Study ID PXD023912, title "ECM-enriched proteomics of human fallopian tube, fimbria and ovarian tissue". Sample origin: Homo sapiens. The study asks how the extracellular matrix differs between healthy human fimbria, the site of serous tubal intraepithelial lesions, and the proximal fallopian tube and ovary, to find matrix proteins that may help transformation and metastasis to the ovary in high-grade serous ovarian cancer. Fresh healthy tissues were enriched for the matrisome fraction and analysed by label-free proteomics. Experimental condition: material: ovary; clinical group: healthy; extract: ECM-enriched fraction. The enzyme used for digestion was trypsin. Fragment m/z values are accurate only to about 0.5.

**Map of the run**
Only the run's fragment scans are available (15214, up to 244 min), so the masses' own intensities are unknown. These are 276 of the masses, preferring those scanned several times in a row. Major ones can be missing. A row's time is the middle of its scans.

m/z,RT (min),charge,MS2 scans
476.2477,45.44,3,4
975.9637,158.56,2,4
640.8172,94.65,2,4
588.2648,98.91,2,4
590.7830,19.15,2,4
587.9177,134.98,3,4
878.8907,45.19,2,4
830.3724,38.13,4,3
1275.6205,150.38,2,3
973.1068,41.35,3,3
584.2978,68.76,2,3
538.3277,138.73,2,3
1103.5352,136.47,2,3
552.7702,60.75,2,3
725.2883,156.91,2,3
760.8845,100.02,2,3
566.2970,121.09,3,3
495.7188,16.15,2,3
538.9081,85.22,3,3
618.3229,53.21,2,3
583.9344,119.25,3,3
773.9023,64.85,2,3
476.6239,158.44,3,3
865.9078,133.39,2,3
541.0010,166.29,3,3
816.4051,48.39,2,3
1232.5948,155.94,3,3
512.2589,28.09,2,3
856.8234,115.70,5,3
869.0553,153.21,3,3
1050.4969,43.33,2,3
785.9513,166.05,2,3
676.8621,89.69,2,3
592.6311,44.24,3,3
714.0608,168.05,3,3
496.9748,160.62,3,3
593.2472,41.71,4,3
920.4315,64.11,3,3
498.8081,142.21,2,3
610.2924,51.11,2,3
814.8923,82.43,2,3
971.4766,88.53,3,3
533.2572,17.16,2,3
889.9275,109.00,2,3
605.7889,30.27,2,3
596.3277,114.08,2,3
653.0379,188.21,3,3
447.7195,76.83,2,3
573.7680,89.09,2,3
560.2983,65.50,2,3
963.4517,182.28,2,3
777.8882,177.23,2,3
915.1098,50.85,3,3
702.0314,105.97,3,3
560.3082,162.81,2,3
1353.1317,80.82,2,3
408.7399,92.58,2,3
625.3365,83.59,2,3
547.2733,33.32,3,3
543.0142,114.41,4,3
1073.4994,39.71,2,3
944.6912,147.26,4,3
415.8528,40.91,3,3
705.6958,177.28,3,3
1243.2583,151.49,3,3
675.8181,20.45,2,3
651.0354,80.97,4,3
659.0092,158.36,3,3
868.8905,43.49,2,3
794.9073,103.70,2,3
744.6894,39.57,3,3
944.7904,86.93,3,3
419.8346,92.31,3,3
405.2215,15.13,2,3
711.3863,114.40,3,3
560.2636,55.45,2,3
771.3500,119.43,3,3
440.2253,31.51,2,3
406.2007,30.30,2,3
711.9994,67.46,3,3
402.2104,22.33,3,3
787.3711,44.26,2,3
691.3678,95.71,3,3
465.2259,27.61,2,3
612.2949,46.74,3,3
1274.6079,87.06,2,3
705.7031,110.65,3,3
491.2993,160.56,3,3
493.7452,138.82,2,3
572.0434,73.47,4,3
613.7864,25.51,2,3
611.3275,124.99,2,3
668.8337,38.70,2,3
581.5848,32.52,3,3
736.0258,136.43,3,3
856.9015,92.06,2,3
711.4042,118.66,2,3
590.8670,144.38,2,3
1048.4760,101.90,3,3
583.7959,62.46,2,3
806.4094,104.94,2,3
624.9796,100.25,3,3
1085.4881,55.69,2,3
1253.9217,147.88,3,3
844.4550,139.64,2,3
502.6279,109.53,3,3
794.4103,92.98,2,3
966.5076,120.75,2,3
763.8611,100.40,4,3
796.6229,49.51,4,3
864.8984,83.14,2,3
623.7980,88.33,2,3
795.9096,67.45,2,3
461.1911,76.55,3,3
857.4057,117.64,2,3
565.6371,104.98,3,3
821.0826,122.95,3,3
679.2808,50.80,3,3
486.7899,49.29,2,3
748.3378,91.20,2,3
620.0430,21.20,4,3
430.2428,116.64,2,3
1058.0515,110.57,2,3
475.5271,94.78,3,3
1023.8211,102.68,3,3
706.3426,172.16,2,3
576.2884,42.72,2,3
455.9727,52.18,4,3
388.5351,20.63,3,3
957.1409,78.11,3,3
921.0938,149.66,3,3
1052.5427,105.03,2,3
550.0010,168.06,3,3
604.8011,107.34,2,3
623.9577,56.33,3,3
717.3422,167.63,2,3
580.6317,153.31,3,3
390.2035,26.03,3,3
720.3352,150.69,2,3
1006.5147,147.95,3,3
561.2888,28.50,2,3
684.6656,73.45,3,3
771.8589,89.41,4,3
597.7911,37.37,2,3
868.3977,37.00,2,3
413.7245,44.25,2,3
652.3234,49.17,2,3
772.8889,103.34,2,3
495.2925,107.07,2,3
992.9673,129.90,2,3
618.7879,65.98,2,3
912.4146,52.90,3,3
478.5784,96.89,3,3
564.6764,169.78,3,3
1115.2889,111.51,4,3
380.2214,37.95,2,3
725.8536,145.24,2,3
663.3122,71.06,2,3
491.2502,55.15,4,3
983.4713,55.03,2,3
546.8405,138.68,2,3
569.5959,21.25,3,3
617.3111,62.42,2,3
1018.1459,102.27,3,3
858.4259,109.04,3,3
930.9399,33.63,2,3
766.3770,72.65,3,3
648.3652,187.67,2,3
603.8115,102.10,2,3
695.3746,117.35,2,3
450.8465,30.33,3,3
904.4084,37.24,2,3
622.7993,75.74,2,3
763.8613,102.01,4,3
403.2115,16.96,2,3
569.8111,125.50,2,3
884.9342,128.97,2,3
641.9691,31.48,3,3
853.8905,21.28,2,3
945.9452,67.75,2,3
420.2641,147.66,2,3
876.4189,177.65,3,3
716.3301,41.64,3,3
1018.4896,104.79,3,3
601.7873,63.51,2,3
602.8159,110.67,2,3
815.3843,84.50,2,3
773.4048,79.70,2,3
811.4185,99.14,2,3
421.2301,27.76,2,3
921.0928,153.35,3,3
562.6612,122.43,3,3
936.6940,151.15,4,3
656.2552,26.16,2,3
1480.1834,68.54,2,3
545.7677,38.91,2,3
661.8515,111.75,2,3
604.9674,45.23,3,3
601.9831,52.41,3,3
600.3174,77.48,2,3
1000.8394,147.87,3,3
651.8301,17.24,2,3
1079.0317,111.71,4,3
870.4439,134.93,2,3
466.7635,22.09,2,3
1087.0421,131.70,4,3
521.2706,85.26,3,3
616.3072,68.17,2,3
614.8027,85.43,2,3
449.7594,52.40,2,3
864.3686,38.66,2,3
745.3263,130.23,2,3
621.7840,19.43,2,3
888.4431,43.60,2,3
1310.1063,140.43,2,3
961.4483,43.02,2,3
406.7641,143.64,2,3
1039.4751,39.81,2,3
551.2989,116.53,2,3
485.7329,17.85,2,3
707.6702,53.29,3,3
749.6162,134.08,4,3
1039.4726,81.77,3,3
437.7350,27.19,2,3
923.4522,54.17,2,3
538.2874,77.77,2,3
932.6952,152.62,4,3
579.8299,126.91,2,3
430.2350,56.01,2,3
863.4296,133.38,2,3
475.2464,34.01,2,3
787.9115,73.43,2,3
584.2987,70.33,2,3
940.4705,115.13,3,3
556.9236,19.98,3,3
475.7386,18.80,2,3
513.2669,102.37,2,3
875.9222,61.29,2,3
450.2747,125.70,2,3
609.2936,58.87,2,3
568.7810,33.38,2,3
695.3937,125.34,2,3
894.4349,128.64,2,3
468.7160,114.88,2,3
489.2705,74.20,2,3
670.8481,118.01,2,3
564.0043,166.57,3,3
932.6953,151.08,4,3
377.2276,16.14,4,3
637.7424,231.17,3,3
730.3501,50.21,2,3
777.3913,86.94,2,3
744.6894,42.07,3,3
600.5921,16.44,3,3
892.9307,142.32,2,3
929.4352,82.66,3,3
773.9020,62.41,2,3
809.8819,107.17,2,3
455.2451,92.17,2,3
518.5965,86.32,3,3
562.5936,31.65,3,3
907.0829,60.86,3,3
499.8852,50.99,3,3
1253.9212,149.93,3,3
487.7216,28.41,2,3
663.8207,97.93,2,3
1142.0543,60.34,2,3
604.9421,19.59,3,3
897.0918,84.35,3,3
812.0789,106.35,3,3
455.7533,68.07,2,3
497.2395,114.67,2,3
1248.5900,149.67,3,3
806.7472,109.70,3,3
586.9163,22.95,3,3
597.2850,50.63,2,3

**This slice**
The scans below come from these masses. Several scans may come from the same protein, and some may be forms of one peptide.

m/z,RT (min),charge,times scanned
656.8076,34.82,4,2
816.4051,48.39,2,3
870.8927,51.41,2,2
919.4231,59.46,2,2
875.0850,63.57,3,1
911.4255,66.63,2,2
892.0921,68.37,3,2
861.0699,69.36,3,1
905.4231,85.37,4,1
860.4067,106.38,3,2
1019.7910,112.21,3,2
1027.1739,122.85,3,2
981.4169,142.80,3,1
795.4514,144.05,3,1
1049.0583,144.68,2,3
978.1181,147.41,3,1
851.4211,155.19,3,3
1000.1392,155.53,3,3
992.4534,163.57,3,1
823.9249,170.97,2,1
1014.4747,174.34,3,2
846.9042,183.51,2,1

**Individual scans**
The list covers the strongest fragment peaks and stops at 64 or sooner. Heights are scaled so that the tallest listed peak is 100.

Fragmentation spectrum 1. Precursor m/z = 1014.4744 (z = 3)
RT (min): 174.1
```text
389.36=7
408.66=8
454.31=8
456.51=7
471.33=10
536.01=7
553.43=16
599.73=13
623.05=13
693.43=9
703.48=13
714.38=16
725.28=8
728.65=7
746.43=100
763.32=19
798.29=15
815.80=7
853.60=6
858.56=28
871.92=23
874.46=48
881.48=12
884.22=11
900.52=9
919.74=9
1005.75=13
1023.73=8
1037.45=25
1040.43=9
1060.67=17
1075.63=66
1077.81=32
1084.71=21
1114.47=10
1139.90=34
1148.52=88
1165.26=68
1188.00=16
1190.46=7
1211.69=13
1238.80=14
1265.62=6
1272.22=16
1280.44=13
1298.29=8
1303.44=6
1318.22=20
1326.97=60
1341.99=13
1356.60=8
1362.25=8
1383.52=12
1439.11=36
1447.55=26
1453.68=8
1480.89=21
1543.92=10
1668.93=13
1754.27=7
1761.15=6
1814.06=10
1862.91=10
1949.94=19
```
Annotated peaks: nothing assigned
Rank 1: not identified

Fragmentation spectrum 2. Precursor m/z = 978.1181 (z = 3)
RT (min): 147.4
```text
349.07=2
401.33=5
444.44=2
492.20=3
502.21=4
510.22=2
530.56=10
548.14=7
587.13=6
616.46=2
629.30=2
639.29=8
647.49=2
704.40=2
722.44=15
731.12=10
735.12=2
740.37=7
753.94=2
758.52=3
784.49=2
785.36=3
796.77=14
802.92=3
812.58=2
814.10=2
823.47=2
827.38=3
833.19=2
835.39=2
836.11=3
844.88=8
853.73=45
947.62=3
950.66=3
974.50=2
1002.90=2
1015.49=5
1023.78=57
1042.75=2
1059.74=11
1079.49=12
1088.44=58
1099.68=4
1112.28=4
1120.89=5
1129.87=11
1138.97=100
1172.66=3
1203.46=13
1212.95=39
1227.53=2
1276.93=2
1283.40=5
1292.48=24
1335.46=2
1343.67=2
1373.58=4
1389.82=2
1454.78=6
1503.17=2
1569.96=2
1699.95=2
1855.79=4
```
Annotated peaks: 1059.74 y(10), 530.56 y(10)++, 1172.66 y(11), 731.12 y(13)++, 796.77 y(14)++, 853.73 y(15)++, 1023.78 y(18)++, 1088.44 y(19)++, 1138.97 y(20)++, 1292.48 y(22)++, 1373.58 y(23)++, 510.22 b(4), 758.52 b(6), 1099.68 b(9), 1227.53 b(10), 492.20 b(4)-H2O, 639.29 b(5)-H2O, 740.37 b(6)-H2O, 1855.79 b(15)-H2O, 1079.49 y(19)-NH3++ or y(19)-H2O++, 1129.87 y(20)-H2O++ or y(20)-NH3++, 1203.46 y(21)-H2O++ or y(21)-NH3++
Rank 1: EGYC(cam)FTEVLQNMC(cam)QIGSSNRNPVTK
P(correct): 0.99
Source protein: Fibrillin-1 (FBN1, P35555)

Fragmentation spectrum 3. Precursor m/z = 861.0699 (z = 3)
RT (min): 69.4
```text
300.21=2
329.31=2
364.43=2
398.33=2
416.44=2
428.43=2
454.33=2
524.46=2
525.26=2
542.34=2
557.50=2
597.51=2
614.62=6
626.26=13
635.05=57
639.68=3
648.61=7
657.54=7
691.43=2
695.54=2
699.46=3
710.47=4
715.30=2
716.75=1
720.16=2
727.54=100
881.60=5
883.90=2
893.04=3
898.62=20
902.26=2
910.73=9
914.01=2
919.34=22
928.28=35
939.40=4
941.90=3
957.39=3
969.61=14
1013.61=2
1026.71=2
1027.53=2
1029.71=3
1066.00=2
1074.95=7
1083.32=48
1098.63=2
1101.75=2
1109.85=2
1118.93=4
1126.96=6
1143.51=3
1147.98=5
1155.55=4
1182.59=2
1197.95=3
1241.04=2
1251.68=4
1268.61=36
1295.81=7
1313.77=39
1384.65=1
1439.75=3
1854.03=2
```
Annotated peaks: nothing assigned
Rank 1: none found

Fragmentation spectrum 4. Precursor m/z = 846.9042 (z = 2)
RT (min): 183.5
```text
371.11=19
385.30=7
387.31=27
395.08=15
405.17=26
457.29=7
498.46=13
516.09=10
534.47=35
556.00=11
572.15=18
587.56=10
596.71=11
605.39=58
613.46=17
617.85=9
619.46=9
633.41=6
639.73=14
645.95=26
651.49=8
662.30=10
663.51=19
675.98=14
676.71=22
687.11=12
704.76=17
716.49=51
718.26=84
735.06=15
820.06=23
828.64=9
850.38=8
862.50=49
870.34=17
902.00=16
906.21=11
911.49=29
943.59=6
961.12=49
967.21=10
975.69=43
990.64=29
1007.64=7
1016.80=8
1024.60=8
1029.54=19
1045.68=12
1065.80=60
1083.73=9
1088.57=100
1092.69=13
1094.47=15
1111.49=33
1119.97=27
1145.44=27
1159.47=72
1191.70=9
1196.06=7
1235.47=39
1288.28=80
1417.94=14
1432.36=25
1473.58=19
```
Annotated peaks: 405.17 y(3), 534.47 y(4), 862.50 y(7), 975.69 y(8), 1088.57 y(9), 1235.47 y(10), 718.26 b(6), 1159.47 b(10), 387.31 y(3)-H2O, 605.39 y(5) or b(5)
Rank 1: (carb)-TLAEM(ox)LLQEAEEEK
P(correct): 0.85
Source protein: Olfactomedin-like protein 1 (OLFML1, Q6UWY5)

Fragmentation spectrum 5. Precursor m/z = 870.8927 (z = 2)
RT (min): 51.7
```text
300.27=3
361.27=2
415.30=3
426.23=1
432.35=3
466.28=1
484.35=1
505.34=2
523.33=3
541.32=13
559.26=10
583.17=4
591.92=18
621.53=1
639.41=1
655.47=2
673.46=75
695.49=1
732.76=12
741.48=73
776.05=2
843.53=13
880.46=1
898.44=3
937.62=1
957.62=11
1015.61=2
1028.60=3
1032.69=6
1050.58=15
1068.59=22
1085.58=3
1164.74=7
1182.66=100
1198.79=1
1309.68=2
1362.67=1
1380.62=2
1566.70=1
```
Annotated peaks: 361.27 y(3), 432.35 y(4), 673.46 y(7), 843.53 y(9), 957.62 y(10), 1028.60 y(11), 1085.58 y(12), 1182.66 y(13), 591.92 y(13)++, 741.48 y(16)++, 559.26 b(6), 898.44 b(10), 1068.59 b(12), 1309.68 b(15), 415.30 y(4)-NH3, 1164.74 y(13)-H2O, 732.76 y(16)-H2O++, 541.32 b(6)-H2O, 880.46 b(10)-H2O, 1050.58 b(12)-H2O, 1362.67 b(16)-H2O
Rank 1: DGSP(ox)GEPGANGLP(ox)GAAGER
P(correct): 0.70
Source protein: Collagen alpha-1(III) chain (COL3A1, P02461), if the peptide is right

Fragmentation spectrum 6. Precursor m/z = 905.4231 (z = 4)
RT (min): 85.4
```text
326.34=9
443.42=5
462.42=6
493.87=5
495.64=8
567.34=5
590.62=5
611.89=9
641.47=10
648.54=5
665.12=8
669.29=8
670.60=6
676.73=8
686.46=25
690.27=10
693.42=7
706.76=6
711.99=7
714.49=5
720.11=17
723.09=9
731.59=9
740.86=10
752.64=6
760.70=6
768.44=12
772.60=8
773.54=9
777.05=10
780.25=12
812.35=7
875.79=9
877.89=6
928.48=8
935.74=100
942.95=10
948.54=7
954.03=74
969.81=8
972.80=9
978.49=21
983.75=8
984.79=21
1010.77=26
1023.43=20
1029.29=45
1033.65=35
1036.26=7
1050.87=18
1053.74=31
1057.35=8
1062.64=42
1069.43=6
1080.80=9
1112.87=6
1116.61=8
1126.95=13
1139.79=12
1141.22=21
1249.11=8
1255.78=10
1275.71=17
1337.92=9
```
Annotated peaks: nothing assigned
Rank 1: unknown

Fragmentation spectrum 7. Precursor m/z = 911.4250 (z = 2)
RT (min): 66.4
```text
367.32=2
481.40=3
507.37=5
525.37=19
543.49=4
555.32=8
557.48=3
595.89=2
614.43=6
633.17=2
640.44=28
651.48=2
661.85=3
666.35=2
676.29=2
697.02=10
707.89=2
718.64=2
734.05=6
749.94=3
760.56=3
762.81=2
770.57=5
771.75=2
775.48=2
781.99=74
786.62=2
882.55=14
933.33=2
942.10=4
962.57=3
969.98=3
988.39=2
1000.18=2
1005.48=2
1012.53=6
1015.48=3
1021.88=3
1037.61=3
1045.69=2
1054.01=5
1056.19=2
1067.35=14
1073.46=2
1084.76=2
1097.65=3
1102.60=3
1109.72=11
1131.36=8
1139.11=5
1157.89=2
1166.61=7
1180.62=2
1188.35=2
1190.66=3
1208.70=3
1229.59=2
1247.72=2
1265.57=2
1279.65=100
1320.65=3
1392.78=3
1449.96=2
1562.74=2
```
Annotated peaks: 557.48 y(5), 614.43 y(6), 1012.53 y(10), 1109.72 y(11), 555.32 y(11)++, 1166.61 y(12), 1279.65 y(13), 640.44 y(13)++, 1392.78 y(14), 697.02 y(14)++, 1562.74 y(16), 781.99 y(16)++, 543.49 b(6), 1208.70 b(13), 1265.57 b(14), 882.55 y(9)-NH3, 525.37 b(6)-H2O, 962.57 b(11)-H2O, 1190.66 b(13)-H2O, 1247.72 b(14)-H2O
Rank 1: TGTP(ox)GLP(ox)GPP(ox)GPMGPP(ox)GDR
P(correct): 0.65
Source protein: Collagen alpha-1(XII) chain (COL12A1, Q99715), if the peptide is right

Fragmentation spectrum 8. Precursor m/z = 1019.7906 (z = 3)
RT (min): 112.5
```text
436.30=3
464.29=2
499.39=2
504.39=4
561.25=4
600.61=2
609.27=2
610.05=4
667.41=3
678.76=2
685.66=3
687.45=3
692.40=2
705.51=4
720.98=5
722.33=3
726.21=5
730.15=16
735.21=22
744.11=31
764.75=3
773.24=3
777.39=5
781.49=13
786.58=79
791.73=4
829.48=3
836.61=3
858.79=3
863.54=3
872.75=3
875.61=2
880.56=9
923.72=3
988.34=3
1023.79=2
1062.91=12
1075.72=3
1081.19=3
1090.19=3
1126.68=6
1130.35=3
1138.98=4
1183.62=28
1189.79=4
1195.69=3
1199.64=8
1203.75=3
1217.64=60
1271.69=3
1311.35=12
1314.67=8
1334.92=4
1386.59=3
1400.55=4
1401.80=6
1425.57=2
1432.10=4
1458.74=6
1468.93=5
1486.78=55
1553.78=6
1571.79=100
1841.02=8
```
Annotated peaks: 504.39 y(4), 667.41 y(5), 781.49 y(6), 880.56 y(7), 1126.68 y(9), 1183.62 y(10), 1314.67 y(11), 1401.80 y(12), 1458.74 y(13), 730.15 y(13)++, 1571.79 y(14), 786.58 y(14)++, 1841.02 y(17), 1062.91 y(20)++, 1311.35 y(26)++, 436.30 b(5), 1217.64 b(14), 1486.78 b(17), 744.11 b(17)++, 872.75 b(20)++, 1553.78 y(14)-H2O, 1199.64 b(14)-H2O, 735.21 b(17)-H2O++
Rank 1: GHP(ox)GAP(ox)GPSGSP(ox)GLP(ox)GVP(ox)GSMGDMVNYDEIK
P(correct): 0.70
Source protein: Collagen alpha-1(XVI) chain (COL16A1, Q07092), if the peptide is right

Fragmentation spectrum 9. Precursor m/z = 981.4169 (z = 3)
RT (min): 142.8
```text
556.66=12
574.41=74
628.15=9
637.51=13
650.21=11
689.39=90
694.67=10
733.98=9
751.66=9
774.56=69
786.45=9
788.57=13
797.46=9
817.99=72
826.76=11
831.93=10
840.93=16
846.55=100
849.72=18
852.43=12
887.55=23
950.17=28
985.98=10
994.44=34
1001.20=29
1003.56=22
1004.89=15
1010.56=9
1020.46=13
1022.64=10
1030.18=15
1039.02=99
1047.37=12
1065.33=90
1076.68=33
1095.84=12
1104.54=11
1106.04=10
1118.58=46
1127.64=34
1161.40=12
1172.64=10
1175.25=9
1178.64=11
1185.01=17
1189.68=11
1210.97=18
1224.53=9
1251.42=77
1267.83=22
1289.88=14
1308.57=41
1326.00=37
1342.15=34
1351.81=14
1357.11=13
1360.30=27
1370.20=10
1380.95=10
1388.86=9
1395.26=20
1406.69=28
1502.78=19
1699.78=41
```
Annotated peaks: 574.41 y(5), 689.39 y(6), 788.57 y(7), 1076.68 y(9), 1189.68 y(10), 774.56 y(13)++, 817.99 y(14)++, 846.55 y(15)++, 1010.56 y(18)++, 1039.02 y(19)++, 1095.84 y(20)++, 1406.69 y(25)++, 994.44 b(9), 1065.33 b(10), 1251.42 b(11), 1308.57 b(12), 826.76 b(15)++, 1127.64 b(20)++, 1185.01 b(21)++, 1370.20 b(24)++, 1172.64 y(10)-NH3, 1030.18 y(19)-H2O++, 1047.37 b(10)-H2O, 1118.58 b(20)-H2O++, 1224.53 b(22)-H2O++
Rank 1: (carb)-SQC(cam)C(cam)SSLGAAWGSPC(cam)TLC(cam)QVDPIC(cam)GK
P(correct): 0.75
Source protein: Fibrillin-1 (FBN1, P35555), if the peptide is right

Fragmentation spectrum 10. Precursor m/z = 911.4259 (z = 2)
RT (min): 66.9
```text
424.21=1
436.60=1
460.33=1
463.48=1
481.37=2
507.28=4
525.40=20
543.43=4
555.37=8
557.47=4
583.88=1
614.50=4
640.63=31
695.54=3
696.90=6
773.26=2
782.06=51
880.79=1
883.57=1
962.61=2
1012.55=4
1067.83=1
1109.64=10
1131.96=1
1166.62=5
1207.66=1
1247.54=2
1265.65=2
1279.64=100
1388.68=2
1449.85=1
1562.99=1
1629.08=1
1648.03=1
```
Annotated peaks: 460.33 y(4), 557.47 y(5), 614.50 y(6), 1012.55 y(10), 1109.64 y(11), 555.37 y(11)++, 1166.62 y(12), 1279.64 y(13), 640.63 y(13)++, 696.90 y(14)++, 782.06 y(16)++, 543.43 b(6), 1265.65 b(14), 525.40 b(6)-H2O, 695.54 b(8)-H2O, 962.61 b(11)-H2O
Rank 1: TGTP(ox)GLP(ox)GPP(ox)GPMGPP(ox)GDR
P(correct): 0.70
Source protein: Collagen alpha-1(XII) chain (COL12A1, Q99715), if the peptide is right

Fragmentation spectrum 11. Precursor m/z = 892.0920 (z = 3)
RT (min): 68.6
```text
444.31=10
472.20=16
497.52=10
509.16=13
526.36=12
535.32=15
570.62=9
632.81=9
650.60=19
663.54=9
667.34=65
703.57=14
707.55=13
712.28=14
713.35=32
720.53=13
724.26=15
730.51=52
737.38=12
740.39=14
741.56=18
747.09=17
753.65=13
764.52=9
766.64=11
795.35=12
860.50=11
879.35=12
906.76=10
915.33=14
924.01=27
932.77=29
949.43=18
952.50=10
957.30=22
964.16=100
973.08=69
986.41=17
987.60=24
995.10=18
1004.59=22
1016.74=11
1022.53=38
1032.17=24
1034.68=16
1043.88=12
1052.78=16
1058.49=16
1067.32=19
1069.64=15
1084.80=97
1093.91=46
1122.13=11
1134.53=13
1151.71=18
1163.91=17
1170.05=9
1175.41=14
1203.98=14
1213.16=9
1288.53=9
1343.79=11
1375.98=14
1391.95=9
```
Annotated peaks: 497.52 y(5), 667.34 y(7), 973.08 y(22)++, 1093.91 y(25)++, 730.51 b(8), 987.60 b(11), 932.77 b(21)++, 1004.59 b(23)++, 1034.68 y(12)-H2O, 964.16 y(22)-H2O++, 472.20 b(5)-NH3, 713.35 b(8)-NH3, 1084.80 y(25)-H2O++ or b(12)
Rank 1: GFP(ox)GNP(ox)GAP(ox)GSPGPAGQQGAIGSP(ox)GPAGPR
P(correct): 0.30
Lower-ranked matches: GFP(ox)GNP(ox)GAPGSP(ox)GPAGQQGAIGSP(ox)GPAGPR - 0.05
The fragments leave the site open.
Source protein: Collagen alpha-1(III) chain (COL3A1, P02461), if the peptide is right

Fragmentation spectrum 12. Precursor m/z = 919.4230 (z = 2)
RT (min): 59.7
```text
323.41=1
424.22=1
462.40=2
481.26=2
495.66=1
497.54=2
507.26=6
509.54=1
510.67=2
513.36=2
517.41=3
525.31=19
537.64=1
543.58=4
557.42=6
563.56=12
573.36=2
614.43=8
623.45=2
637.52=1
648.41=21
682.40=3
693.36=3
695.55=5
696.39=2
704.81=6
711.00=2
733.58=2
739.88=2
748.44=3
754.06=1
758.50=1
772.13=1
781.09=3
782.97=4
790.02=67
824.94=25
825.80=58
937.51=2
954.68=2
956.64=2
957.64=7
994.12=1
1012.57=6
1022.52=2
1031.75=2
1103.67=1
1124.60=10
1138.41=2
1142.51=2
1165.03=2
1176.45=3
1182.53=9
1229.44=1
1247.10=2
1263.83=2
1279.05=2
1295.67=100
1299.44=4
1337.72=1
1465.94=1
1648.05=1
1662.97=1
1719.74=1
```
Annotated peaks: 557.42 y(5), 614.43 y(6), 1012.57 y(10), 563.56 y(11)++, 1182.53 y(12), 1295.67 y(13), 648.41 y(13)++, 704.81 y(14)++, 790.02 y(16)++, 543.58 b(6), 781.09 y(16)-H2O++, 525.31 b(6)-H2O, 695.55 b(8)-H2O, 696.39 b(8)-H2O M+1
Rank 1: TGTP(ox)GLP(ox)GP(ox)P(ox)GPMGPP(ox)GDR
P(correct): 0.40
Lower-ranked matches: TGTP(ox)GLP(ox)GPP(ox)GPM(ox)GPP(ox)GDR - 0.10; TGTP(ox)GLP(ox)GP(ox)PGPM(ox)GPP(ox)GDR - 0.05; TGTP(ox)GLP(ox)GPP(ox)GP(ox)MGPP(ox)GDR - 0.05
The fragments leave the site open.
Source protein: Collagen alpha-1(XII) chain (COL12A1, Q99715), if the peptide is right

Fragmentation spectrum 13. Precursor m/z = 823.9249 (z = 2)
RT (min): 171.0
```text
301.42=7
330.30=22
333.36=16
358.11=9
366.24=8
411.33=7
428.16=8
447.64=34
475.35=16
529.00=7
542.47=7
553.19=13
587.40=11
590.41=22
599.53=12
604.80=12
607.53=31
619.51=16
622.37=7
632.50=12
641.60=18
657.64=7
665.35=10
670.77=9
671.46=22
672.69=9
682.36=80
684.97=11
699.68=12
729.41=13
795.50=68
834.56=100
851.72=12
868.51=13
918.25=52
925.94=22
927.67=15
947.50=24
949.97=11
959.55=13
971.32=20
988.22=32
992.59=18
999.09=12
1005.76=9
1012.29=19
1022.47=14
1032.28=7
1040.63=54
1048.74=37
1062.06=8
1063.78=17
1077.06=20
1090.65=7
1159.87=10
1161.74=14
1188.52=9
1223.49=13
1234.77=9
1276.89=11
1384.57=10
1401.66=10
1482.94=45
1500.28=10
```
Annotated peaks: 333.36 y(3), 447.64 y(4), 607.53 y(5), 834.56 y(7), 947.50 y(8), 1048.74 y(9), 1161.74 y(10), 1276.89 y(11), 599.53 b(5), 927.67 b(8), 1040.63 b(9), 1401.66 b(12), 590.41 y(5)-NH3, 682.36 b(6)-H2O, 795.50 b(7)-H2O, 1482.94 b(13)-H2O
Rank 1: (carb)-IVDDLTINLC(cam)NSVK
P(correct): 0.85
Source protein: Collagen alpha-1(XII) chain (COL12A1, Q99715)

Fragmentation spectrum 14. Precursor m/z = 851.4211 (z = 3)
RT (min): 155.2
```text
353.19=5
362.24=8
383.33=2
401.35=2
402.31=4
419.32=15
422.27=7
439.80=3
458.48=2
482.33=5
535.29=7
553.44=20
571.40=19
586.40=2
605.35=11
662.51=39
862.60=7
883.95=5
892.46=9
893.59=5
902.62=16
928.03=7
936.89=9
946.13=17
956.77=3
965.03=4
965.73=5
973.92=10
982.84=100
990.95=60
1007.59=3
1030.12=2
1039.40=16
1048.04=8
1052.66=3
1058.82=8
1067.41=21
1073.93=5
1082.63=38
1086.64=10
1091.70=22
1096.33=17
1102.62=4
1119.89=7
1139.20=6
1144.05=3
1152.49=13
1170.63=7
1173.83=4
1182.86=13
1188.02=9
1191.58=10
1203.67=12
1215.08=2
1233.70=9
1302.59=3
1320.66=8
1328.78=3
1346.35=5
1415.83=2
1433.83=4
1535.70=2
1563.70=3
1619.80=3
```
Annotated peaks: 362.24 y(3), 419.32 y(4), 605.35 y(5), 662.51 y(6), 862.60 y(8), 892.46 y(18)++, 1048.04 y(21)++, 1091.70 y(22)++, 1191.58 y(24)++, 458.48 b(5), 571.40 b(6), 902.62 b(19)++, 946.13 b(20)++, 1067.41 b(22)++, 1096.33 b(23)++, 1203.67 b(25)++, 401.35 y(4)-H2O, 402.31 y(4)-NH3, 1082.63 y(22)-H2O++, 1139.20 y(23)-H2O++, 1182.86 y(24)-H2O++, 353.19 b(4)-H2O, 553.44 b(6)-H2O, 1170.63 b(13)-H2O, 1328.78 b(15)-H2O, 936.89 b(20)-H2O++, 965.73 b(21)-H2O++, 1039.40 y(21)-H2O++ or y(21)-NH3++
Rank 1: VASISLPTSCASAGTQCLISGWGNTK
P(correct): 0.90
Source protein: Serine protease 1 (PRSS1, P00760, Bos taurus), a common contaminant

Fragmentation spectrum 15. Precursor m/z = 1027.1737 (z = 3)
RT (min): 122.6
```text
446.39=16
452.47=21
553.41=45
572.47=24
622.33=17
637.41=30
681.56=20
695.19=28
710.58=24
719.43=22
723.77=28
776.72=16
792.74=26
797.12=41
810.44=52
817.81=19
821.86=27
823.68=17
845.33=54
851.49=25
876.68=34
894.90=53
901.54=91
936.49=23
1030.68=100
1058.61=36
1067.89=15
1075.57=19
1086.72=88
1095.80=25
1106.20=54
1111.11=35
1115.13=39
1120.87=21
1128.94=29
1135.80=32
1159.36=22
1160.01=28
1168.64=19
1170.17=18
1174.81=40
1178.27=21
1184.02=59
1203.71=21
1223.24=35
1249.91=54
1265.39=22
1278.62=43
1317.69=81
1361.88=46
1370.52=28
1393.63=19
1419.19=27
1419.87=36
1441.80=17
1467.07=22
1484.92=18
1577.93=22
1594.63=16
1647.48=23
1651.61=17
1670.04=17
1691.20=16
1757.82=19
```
Annotated peaks: 810.44 y(8), 1168.64 y(12), 1419.87 y(15), 710.58 y(15)++, 845.33 y(18)++, 901.54 y(19)++, 1086.72 y(23)++, 1115.13 y(24)++, 1370.52 y(29)++, 851.49 b(9), 1278.62 b(14), 1135.80 b(25)++, 1184.02 b(26)++, 1467.07 b(32)++, 1170.17 y(25)-H2O++, 821.86 b(18)-H2O++
Rank 1: GIP(ox)GPVGEQGLP(ox)GSP(ox)GPDGPPGPM(ox)GPP(ox)GLP(ox)GLK
P(correct): 0.25
Lower-ranked matches: GIP(ox)GPVGEQGLP(ox)GSPGP(ox)DGPP(ox)GPMGPP(ox)GLP(ox)GLK - 0.10
The fragments leave the site open.
Source protein: Collagen alpha-1(V) chain (COL5A1, P20908), if the peptide is right

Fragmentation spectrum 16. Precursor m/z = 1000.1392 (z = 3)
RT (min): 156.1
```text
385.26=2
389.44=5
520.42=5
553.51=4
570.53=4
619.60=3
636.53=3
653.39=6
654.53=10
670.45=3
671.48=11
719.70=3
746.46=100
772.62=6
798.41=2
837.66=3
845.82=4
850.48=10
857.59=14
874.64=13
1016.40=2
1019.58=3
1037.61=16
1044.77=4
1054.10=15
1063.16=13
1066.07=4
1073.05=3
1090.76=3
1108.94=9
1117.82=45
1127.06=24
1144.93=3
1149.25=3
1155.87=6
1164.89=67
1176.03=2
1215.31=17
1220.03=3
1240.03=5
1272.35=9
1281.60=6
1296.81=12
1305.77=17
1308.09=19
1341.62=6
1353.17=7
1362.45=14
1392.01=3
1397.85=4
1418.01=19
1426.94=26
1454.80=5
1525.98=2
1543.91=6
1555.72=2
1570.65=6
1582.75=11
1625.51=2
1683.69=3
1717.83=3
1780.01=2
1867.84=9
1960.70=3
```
Annotated peaks: 389.44 y(3), 520.42 y(4), 746.46 y(6), 874.64 y(7), 1037.61 y(8), 1281.60 y(10), 772.62 y(12)++, 845.82 y(13)++, 1164.89 y(20)++, 1215.31 y(21)++, 1272.35 y(22)++, 1308.09 y(23)++, 385.26 b(4), 570.53 b(6), 671.48 b(7), 619.60 b(13)++, 1717.83 b(17), 1063.16 b(20)++, 1127.06 b(21)++, 1305.77 b(24)++, 1362.45 b(25)++, 1426.94 b(26)++, 857.59 y(7)-NH3, 1019.58 y(8)-H2O, 1397.85 y(25)-H2O++, 653.39 b(7)-H2O, 654.53 b(7)-NH3, 1090.76 b(12)-H2O, 719.70 b(15)-H2O++, 850.48 b(17)-H2O++, 1054.10 b(20)-H2O++, 1117.82 b(21)-H2O++, 1296.81 b(24)-H2O++, 1353.17 b(25)-H2O++, 1418.01 b(26)-H2O++
Rank 1: VSVVANTPSGPVEAFDFDEYQPEMLEK
P(correct): 0.99
Source protein: Collagen alpha-3(VI) chain (COL6A3, P12111)

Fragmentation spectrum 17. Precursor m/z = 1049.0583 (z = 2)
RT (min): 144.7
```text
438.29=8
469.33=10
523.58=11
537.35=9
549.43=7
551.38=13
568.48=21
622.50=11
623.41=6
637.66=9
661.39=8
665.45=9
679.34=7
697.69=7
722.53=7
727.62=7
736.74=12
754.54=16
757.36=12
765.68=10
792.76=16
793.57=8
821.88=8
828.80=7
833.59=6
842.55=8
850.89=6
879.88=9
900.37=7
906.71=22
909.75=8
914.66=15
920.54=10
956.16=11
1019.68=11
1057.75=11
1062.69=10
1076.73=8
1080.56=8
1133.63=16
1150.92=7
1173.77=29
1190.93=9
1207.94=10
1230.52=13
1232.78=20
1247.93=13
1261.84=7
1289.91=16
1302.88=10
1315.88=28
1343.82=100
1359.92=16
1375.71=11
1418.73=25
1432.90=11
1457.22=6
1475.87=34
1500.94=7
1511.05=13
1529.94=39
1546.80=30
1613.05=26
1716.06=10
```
Annotated peaks: 551.38 y(5), 1133.63 y(11), 1343.82 y(13), 736.74 y(14)++, 920.54 y(18)++, 754.54 b(7), 1546.80 b(15), 727.62 y(14)-H2O++, 1529.94 b(15)-NH3
Rank 1: KETAPVQLPVSGPELAAMMK
P(correct): 0.90
Source protein: Putative HERC2-like protein 3 (HERC2P3, Q9BVR0) (or a close relative)

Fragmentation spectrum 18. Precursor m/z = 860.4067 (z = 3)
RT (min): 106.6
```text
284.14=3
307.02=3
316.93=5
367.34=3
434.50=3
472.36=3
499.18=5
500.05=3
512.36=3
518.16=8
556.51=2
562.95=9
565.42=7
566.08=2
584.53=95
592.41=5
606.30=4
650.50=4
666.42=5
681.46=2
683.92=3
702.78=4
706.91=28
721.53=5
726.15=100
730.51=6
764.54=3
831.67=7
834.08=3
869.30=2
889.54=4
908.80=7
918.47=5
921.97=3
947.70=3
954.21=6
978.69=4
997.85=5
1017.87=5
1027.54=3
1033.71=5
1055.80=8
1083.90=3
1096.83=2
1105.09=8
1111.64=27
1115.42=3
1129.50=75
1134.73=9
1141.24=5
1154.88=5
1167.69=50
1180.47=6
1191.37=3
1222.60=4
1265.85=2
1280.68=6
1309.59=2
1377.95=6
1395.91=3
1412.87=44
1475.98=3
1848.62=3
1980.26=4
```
Annotated peaks: 730.51 y(7), 1167.69 y(12), 584.53 y(12)++, 1280.68 y(13), 726.15 y(15)++, 1129.50 b(12), 650.50 b(14)++, 1412.87 b(15), 706.91 b(15)++, 1111.64 b(12)-H2O
Rank 1: MGATGPMGQQGIP(ox)GIP(ox)GPP(ox)GPMGQP(ox)GK
P(correct): 0.35
Source protein: Collagen alpha-1(XVI) chain (COL16A1, Q07092), if the peptide is right

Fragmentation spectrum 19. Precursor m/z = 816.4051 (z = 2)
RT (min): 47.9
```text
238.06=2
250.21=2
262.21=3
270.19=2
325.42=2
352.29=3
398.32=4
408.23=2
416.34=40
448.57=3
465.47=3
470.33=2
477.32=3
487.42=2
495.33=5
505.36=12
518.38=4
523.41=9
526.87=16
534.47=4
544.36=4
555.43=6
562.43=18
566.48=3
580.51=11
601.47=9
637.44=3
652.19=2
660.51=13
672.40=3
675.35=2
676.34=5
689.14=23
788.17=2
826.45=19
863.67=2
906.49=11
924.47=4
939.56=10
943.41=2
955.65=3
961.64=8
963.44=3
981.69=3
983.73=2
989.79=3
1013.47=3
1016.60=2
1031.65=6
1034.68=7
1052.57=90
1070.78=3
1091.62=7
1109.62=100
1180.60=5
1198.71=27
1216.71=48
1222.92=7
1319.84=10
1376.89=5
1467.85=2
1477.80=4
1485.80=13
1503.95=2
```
Annotated peaks: nothing assigned
Rank 1: unknown

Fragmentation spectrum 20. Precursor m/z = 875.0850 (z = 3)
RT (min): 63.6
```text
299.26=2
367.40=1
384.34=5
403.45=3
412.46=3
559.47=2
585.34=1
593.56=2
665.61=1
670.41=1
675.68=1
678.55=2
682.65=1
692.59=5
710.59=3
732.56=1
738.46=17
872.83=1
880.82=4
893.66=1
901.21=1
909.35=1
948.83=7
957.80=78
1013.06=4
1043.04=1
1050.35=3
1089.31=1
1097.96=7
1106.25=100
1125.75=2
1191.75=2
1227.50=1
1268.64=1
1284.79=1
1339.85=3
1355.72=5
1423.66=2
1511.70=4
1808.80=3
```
Annotated peaks: 403.45 y(5), 1339.85 y(15), 957.80 y(21)++, 1050.35 y(23)++, 1106.25 y(24)++, 738.46 y(24)+++, 412.46 b(5), 710.59 b(8), 880.82 b(10), 1284.79 b(14), 948.83 y(21)-H2O++, 692.59 b(8)-H2O
Rank 1: GLAGLP(ox)GQP(ox)GPP(ox)GHP(ox)GPP(ox)GEPGTDGAAGK
P(correct): 0.10
Lower-ranked matches: GLAGLP(ox)GQP(ox)GPP(ox)GHP(ox)GPPGEP(ox)GTDGAAGK - 0.10; GLAGLP(ox)GQP(ox)GPP(ox)GHPGPP(ox)GEP(ox)GTDGAAGK - 0.05
The fragments leave the site open.
Source protein: Collagen alpha-1(XVI) chain (COL16A1, Q07092), if the peptide is right

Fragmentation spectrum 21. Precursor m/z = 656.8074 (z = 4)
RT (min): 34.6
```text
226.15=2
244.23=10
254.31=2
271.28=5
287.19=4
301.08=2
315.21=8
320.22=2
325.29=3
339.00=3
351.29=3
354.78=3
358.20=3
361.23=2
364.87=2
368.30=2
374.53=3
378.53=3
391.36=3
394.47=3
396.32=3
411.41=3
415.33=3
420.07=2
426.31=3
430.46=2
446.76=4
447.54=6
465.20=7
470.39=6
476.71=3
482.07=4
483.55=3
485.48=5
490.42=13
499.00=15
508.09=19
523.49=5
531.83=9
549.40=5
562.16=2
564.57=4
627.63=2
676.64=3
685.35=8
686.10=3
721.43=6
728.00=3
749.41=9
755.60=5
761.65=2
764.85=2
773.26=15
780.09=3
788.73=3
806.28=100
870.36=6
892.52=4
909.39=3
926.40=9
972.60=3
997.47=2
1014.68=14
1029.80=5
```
Annotated peaks: 892.52 y(10), 531.83 y(12)++, 749.41 y(17)++, 806.28 y(18)++, 773.26 b(8), 1014.68 b(11), 508.09 b(11)++, 499.00 b(11)-H2O++, 926.40 y(21)++ or b(10)-NH3
Rank 1: GDRGENGSP(ox)GAP(ox)GAP(ox)GHP(ox)GPP(ox)GPVGPAGK
P(correct): 0.30
Source protein: Collagen alpha-1(III) chain (COL3A1, P02461), if the peptide is right

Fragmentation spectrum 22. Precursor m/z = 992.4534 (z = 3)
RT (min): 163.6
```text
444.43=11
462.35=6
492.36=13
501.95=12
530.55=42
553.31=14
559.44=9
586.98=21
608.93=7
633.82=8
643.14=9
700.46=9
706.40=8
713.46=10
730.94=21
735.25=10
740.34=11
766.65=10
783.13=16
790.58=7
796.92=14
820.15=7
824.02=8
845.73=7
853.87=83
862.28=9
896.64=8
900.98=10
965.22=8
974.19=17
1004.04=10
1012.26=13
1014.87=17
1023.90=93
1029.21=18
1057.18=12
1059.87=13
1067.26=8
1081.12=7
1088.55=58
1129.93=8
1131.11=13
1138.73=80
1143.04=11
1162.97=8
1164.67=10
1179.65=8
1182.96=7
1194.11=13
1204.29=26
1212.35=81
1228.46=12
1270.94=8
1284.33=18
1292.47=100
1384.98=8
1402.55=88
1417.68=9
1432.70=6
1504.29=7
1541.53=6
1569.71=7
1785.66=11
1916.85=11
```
Against scan 2, the neutral mass is about 43.01 Da heavier. Recurring here: scan 2's y(10), y(10)++, y(13)++, y(15)++, y(18)++, y(20)++ and y(22)++. Shifted by that mass: that scan's b(4) to 553.31.
Annotated peaks: 444.43 y(4), 501.95 y(9)++, 1059.87 y(10), 530.55 y(10)++, 586.98 y(11)++, 730.94 y(13)++, 853.87 y(15)++, 974.19 y(17)++, 1023.90 y(18)++, 1138.73 y(20)++, 1212.35 y(21)++, 1292.47 y(22)++, 1402.55 y(24)++, 553.31 b(4), 700.46 b(5), 1916.85 b(15), 965.22 y(17)-H2O++
Rank 1: (carb)-EGYC(cam)FTEVLQNMC(cam)QIGSSNRNPVTK
P(correct): 0.85
Source protein: Fibrillin-1 (FBN1, P35555)

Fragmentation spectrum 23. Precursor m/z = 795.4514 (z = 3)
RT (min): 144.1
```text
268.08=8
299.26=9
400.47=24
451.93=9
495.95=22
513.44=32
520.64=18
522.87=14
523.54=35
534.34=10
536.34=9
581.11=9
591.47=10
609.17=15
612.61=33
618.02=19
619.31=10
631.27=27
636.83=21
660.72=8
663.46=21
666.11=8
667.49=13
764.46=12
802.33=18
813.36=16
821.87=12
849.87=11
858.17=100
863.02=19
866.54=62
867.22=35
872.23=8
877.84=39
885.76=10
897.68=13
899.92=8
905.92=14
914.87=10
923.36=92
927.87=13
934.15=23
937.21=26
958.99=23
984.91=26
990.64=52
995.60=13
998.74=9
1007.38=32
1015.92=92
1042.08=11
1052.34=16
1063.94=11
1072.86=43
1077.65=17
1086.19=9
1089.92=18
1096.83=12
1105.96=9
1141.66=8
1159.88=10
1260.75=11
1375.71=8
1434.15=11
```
Annotated peaks: 400.47 y(4), 513.44 y(5), 612.61 y(6), 990.64 y(10), 495.95 y(10)++, 1089.92 y(11), 581.11 y(12)++, 866.54 y(17)++, 923.36 y(18)++, 958.99 y(19)++, 1015.92 y(20)++, 1042.08 b(20)++, 1105.96 b(22)++, 523.54 b(5)-NH3, 821.87 b(16)-H2O++, 927.87 b(18)-H2O++, 1096.83 b(22)-H2O++
Rank 1: QLINALQIN(deam)NTAVGHALVLPAGR
P(correct): 0.45
Lower-ranked matches: QLINALQINN(deam)TAVGHALVLPAGR - 0.45; QLINALQ(deam)INNTAVGHALVLPAGR - 0.05
The fragments leave the site open.
Source protein: Collagen alpha-3(VI) chain (COL6A3, P12111)

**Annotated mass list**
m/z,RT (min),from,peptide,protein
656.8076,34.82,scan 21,GDRGENGSP(ox)GAP(ox)GAP(ox)GHP(ox)GPP(ox)GPVGPAGK (only a guess),"COL3A1, if the peptide is right"
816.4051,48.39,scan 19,unlabelled,-
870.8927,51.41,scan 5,DGSP(ox)GEPGANGLP(ox)GAAGER (uncertain),"COL3A1, if the peptide is right"
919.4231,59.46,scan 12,TGTP(ox)GLP(ox)GP(ox)P(ox)GPMGPP(ox)GDR (only a guess),"COL12A1, if the peptide is right"
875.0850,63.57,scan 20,GLAGLP(ox)GQP(ox)GPP(ox)GHP(ox)GPP(ox)GEPGTDGAAGK (only a guess),"COL16A1, if the peptide is right"
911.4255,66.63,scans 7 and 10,TGTP(ox)GLP(ox)GPP(ox)GPMGPP(ox)GDR (uncertain),"COL12A1, if the peptide is right"
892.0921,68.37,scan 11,GFP(ox)GNP(ox)GAP(ox)GSPGPAGQQGAIGSP(ox)GPAGPR (only a guess),"COL3A1, if the peptide is right"
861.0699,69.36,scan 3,unlabelled,-
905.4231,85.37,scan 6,unlabelled,-
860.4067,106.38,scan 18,MGATGPMGQQGIP(ox)GIP(ox)GPP(ox)GPMGQP(ox)GK (only a guess),"COL16A1, if the peptide is right"
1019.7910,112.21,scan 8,GHP(ox)GAP(ox)GPSGSP(ox)GLP(ox)GVP(ox)GSMGDMVNYDEIK (uncertain),"COL16A1, if the peptide is right"
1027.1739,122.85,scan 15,GIP(ox)GPVGEQGLP(ox)GSP(ox)GPDGPPGPM(ox)GPP(ox)GLP(ox)GLK (only a guess),"COL5A1, if the peptide is right"
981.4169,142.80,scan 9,(carb)-SQC(cam)C(cam)SSLGAAWGSPC(cam)TLC(cam)QVDPIC(cam)GK (uncertain),"FBN1, if the peptide is right"
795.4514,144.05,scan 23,QLINALQIN(deam)NTAVGHALVLPAGR (site uncertain),COL6A3
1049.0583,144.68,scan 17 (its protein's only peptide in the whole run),KETAPVQLPVSGPELAAMMK,HERC2P3 (or a close relative) (rests on one peptide)
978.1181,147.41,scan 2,EGYC(cam)FTEVLQNMC(cam)QIGSSNRNPVTK,FBN1
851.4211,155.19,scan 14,VASISLPTSCASAGTQCLISGWGNTK,"PRSS1 of Bos taurus, a contaminant"
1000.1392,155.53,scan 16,VSVVANTPSGPVEAFDFDEYQPEMLEK,COL6A3
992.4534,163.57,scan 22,(carb)-EGYC(cam)FTEVLQNMC(cam)QIGSSNRNPVTK,FBN1
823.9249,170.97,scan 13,(carb)-IVDDLTINLC(cam)NSVK,COL12A1
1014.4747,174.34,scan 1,unlabelled,-
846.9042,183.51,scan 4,(carb)-TLAEM(ox)LLQEAEEEK,OLFML1

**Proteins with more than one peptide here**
- Scans 16 and 23: 2 peptides of Collagen alpha-3(VI) chain (COL6A3, P12111). These scans cover residues 1887-1913 and 2550-2572 of its 3177 residues.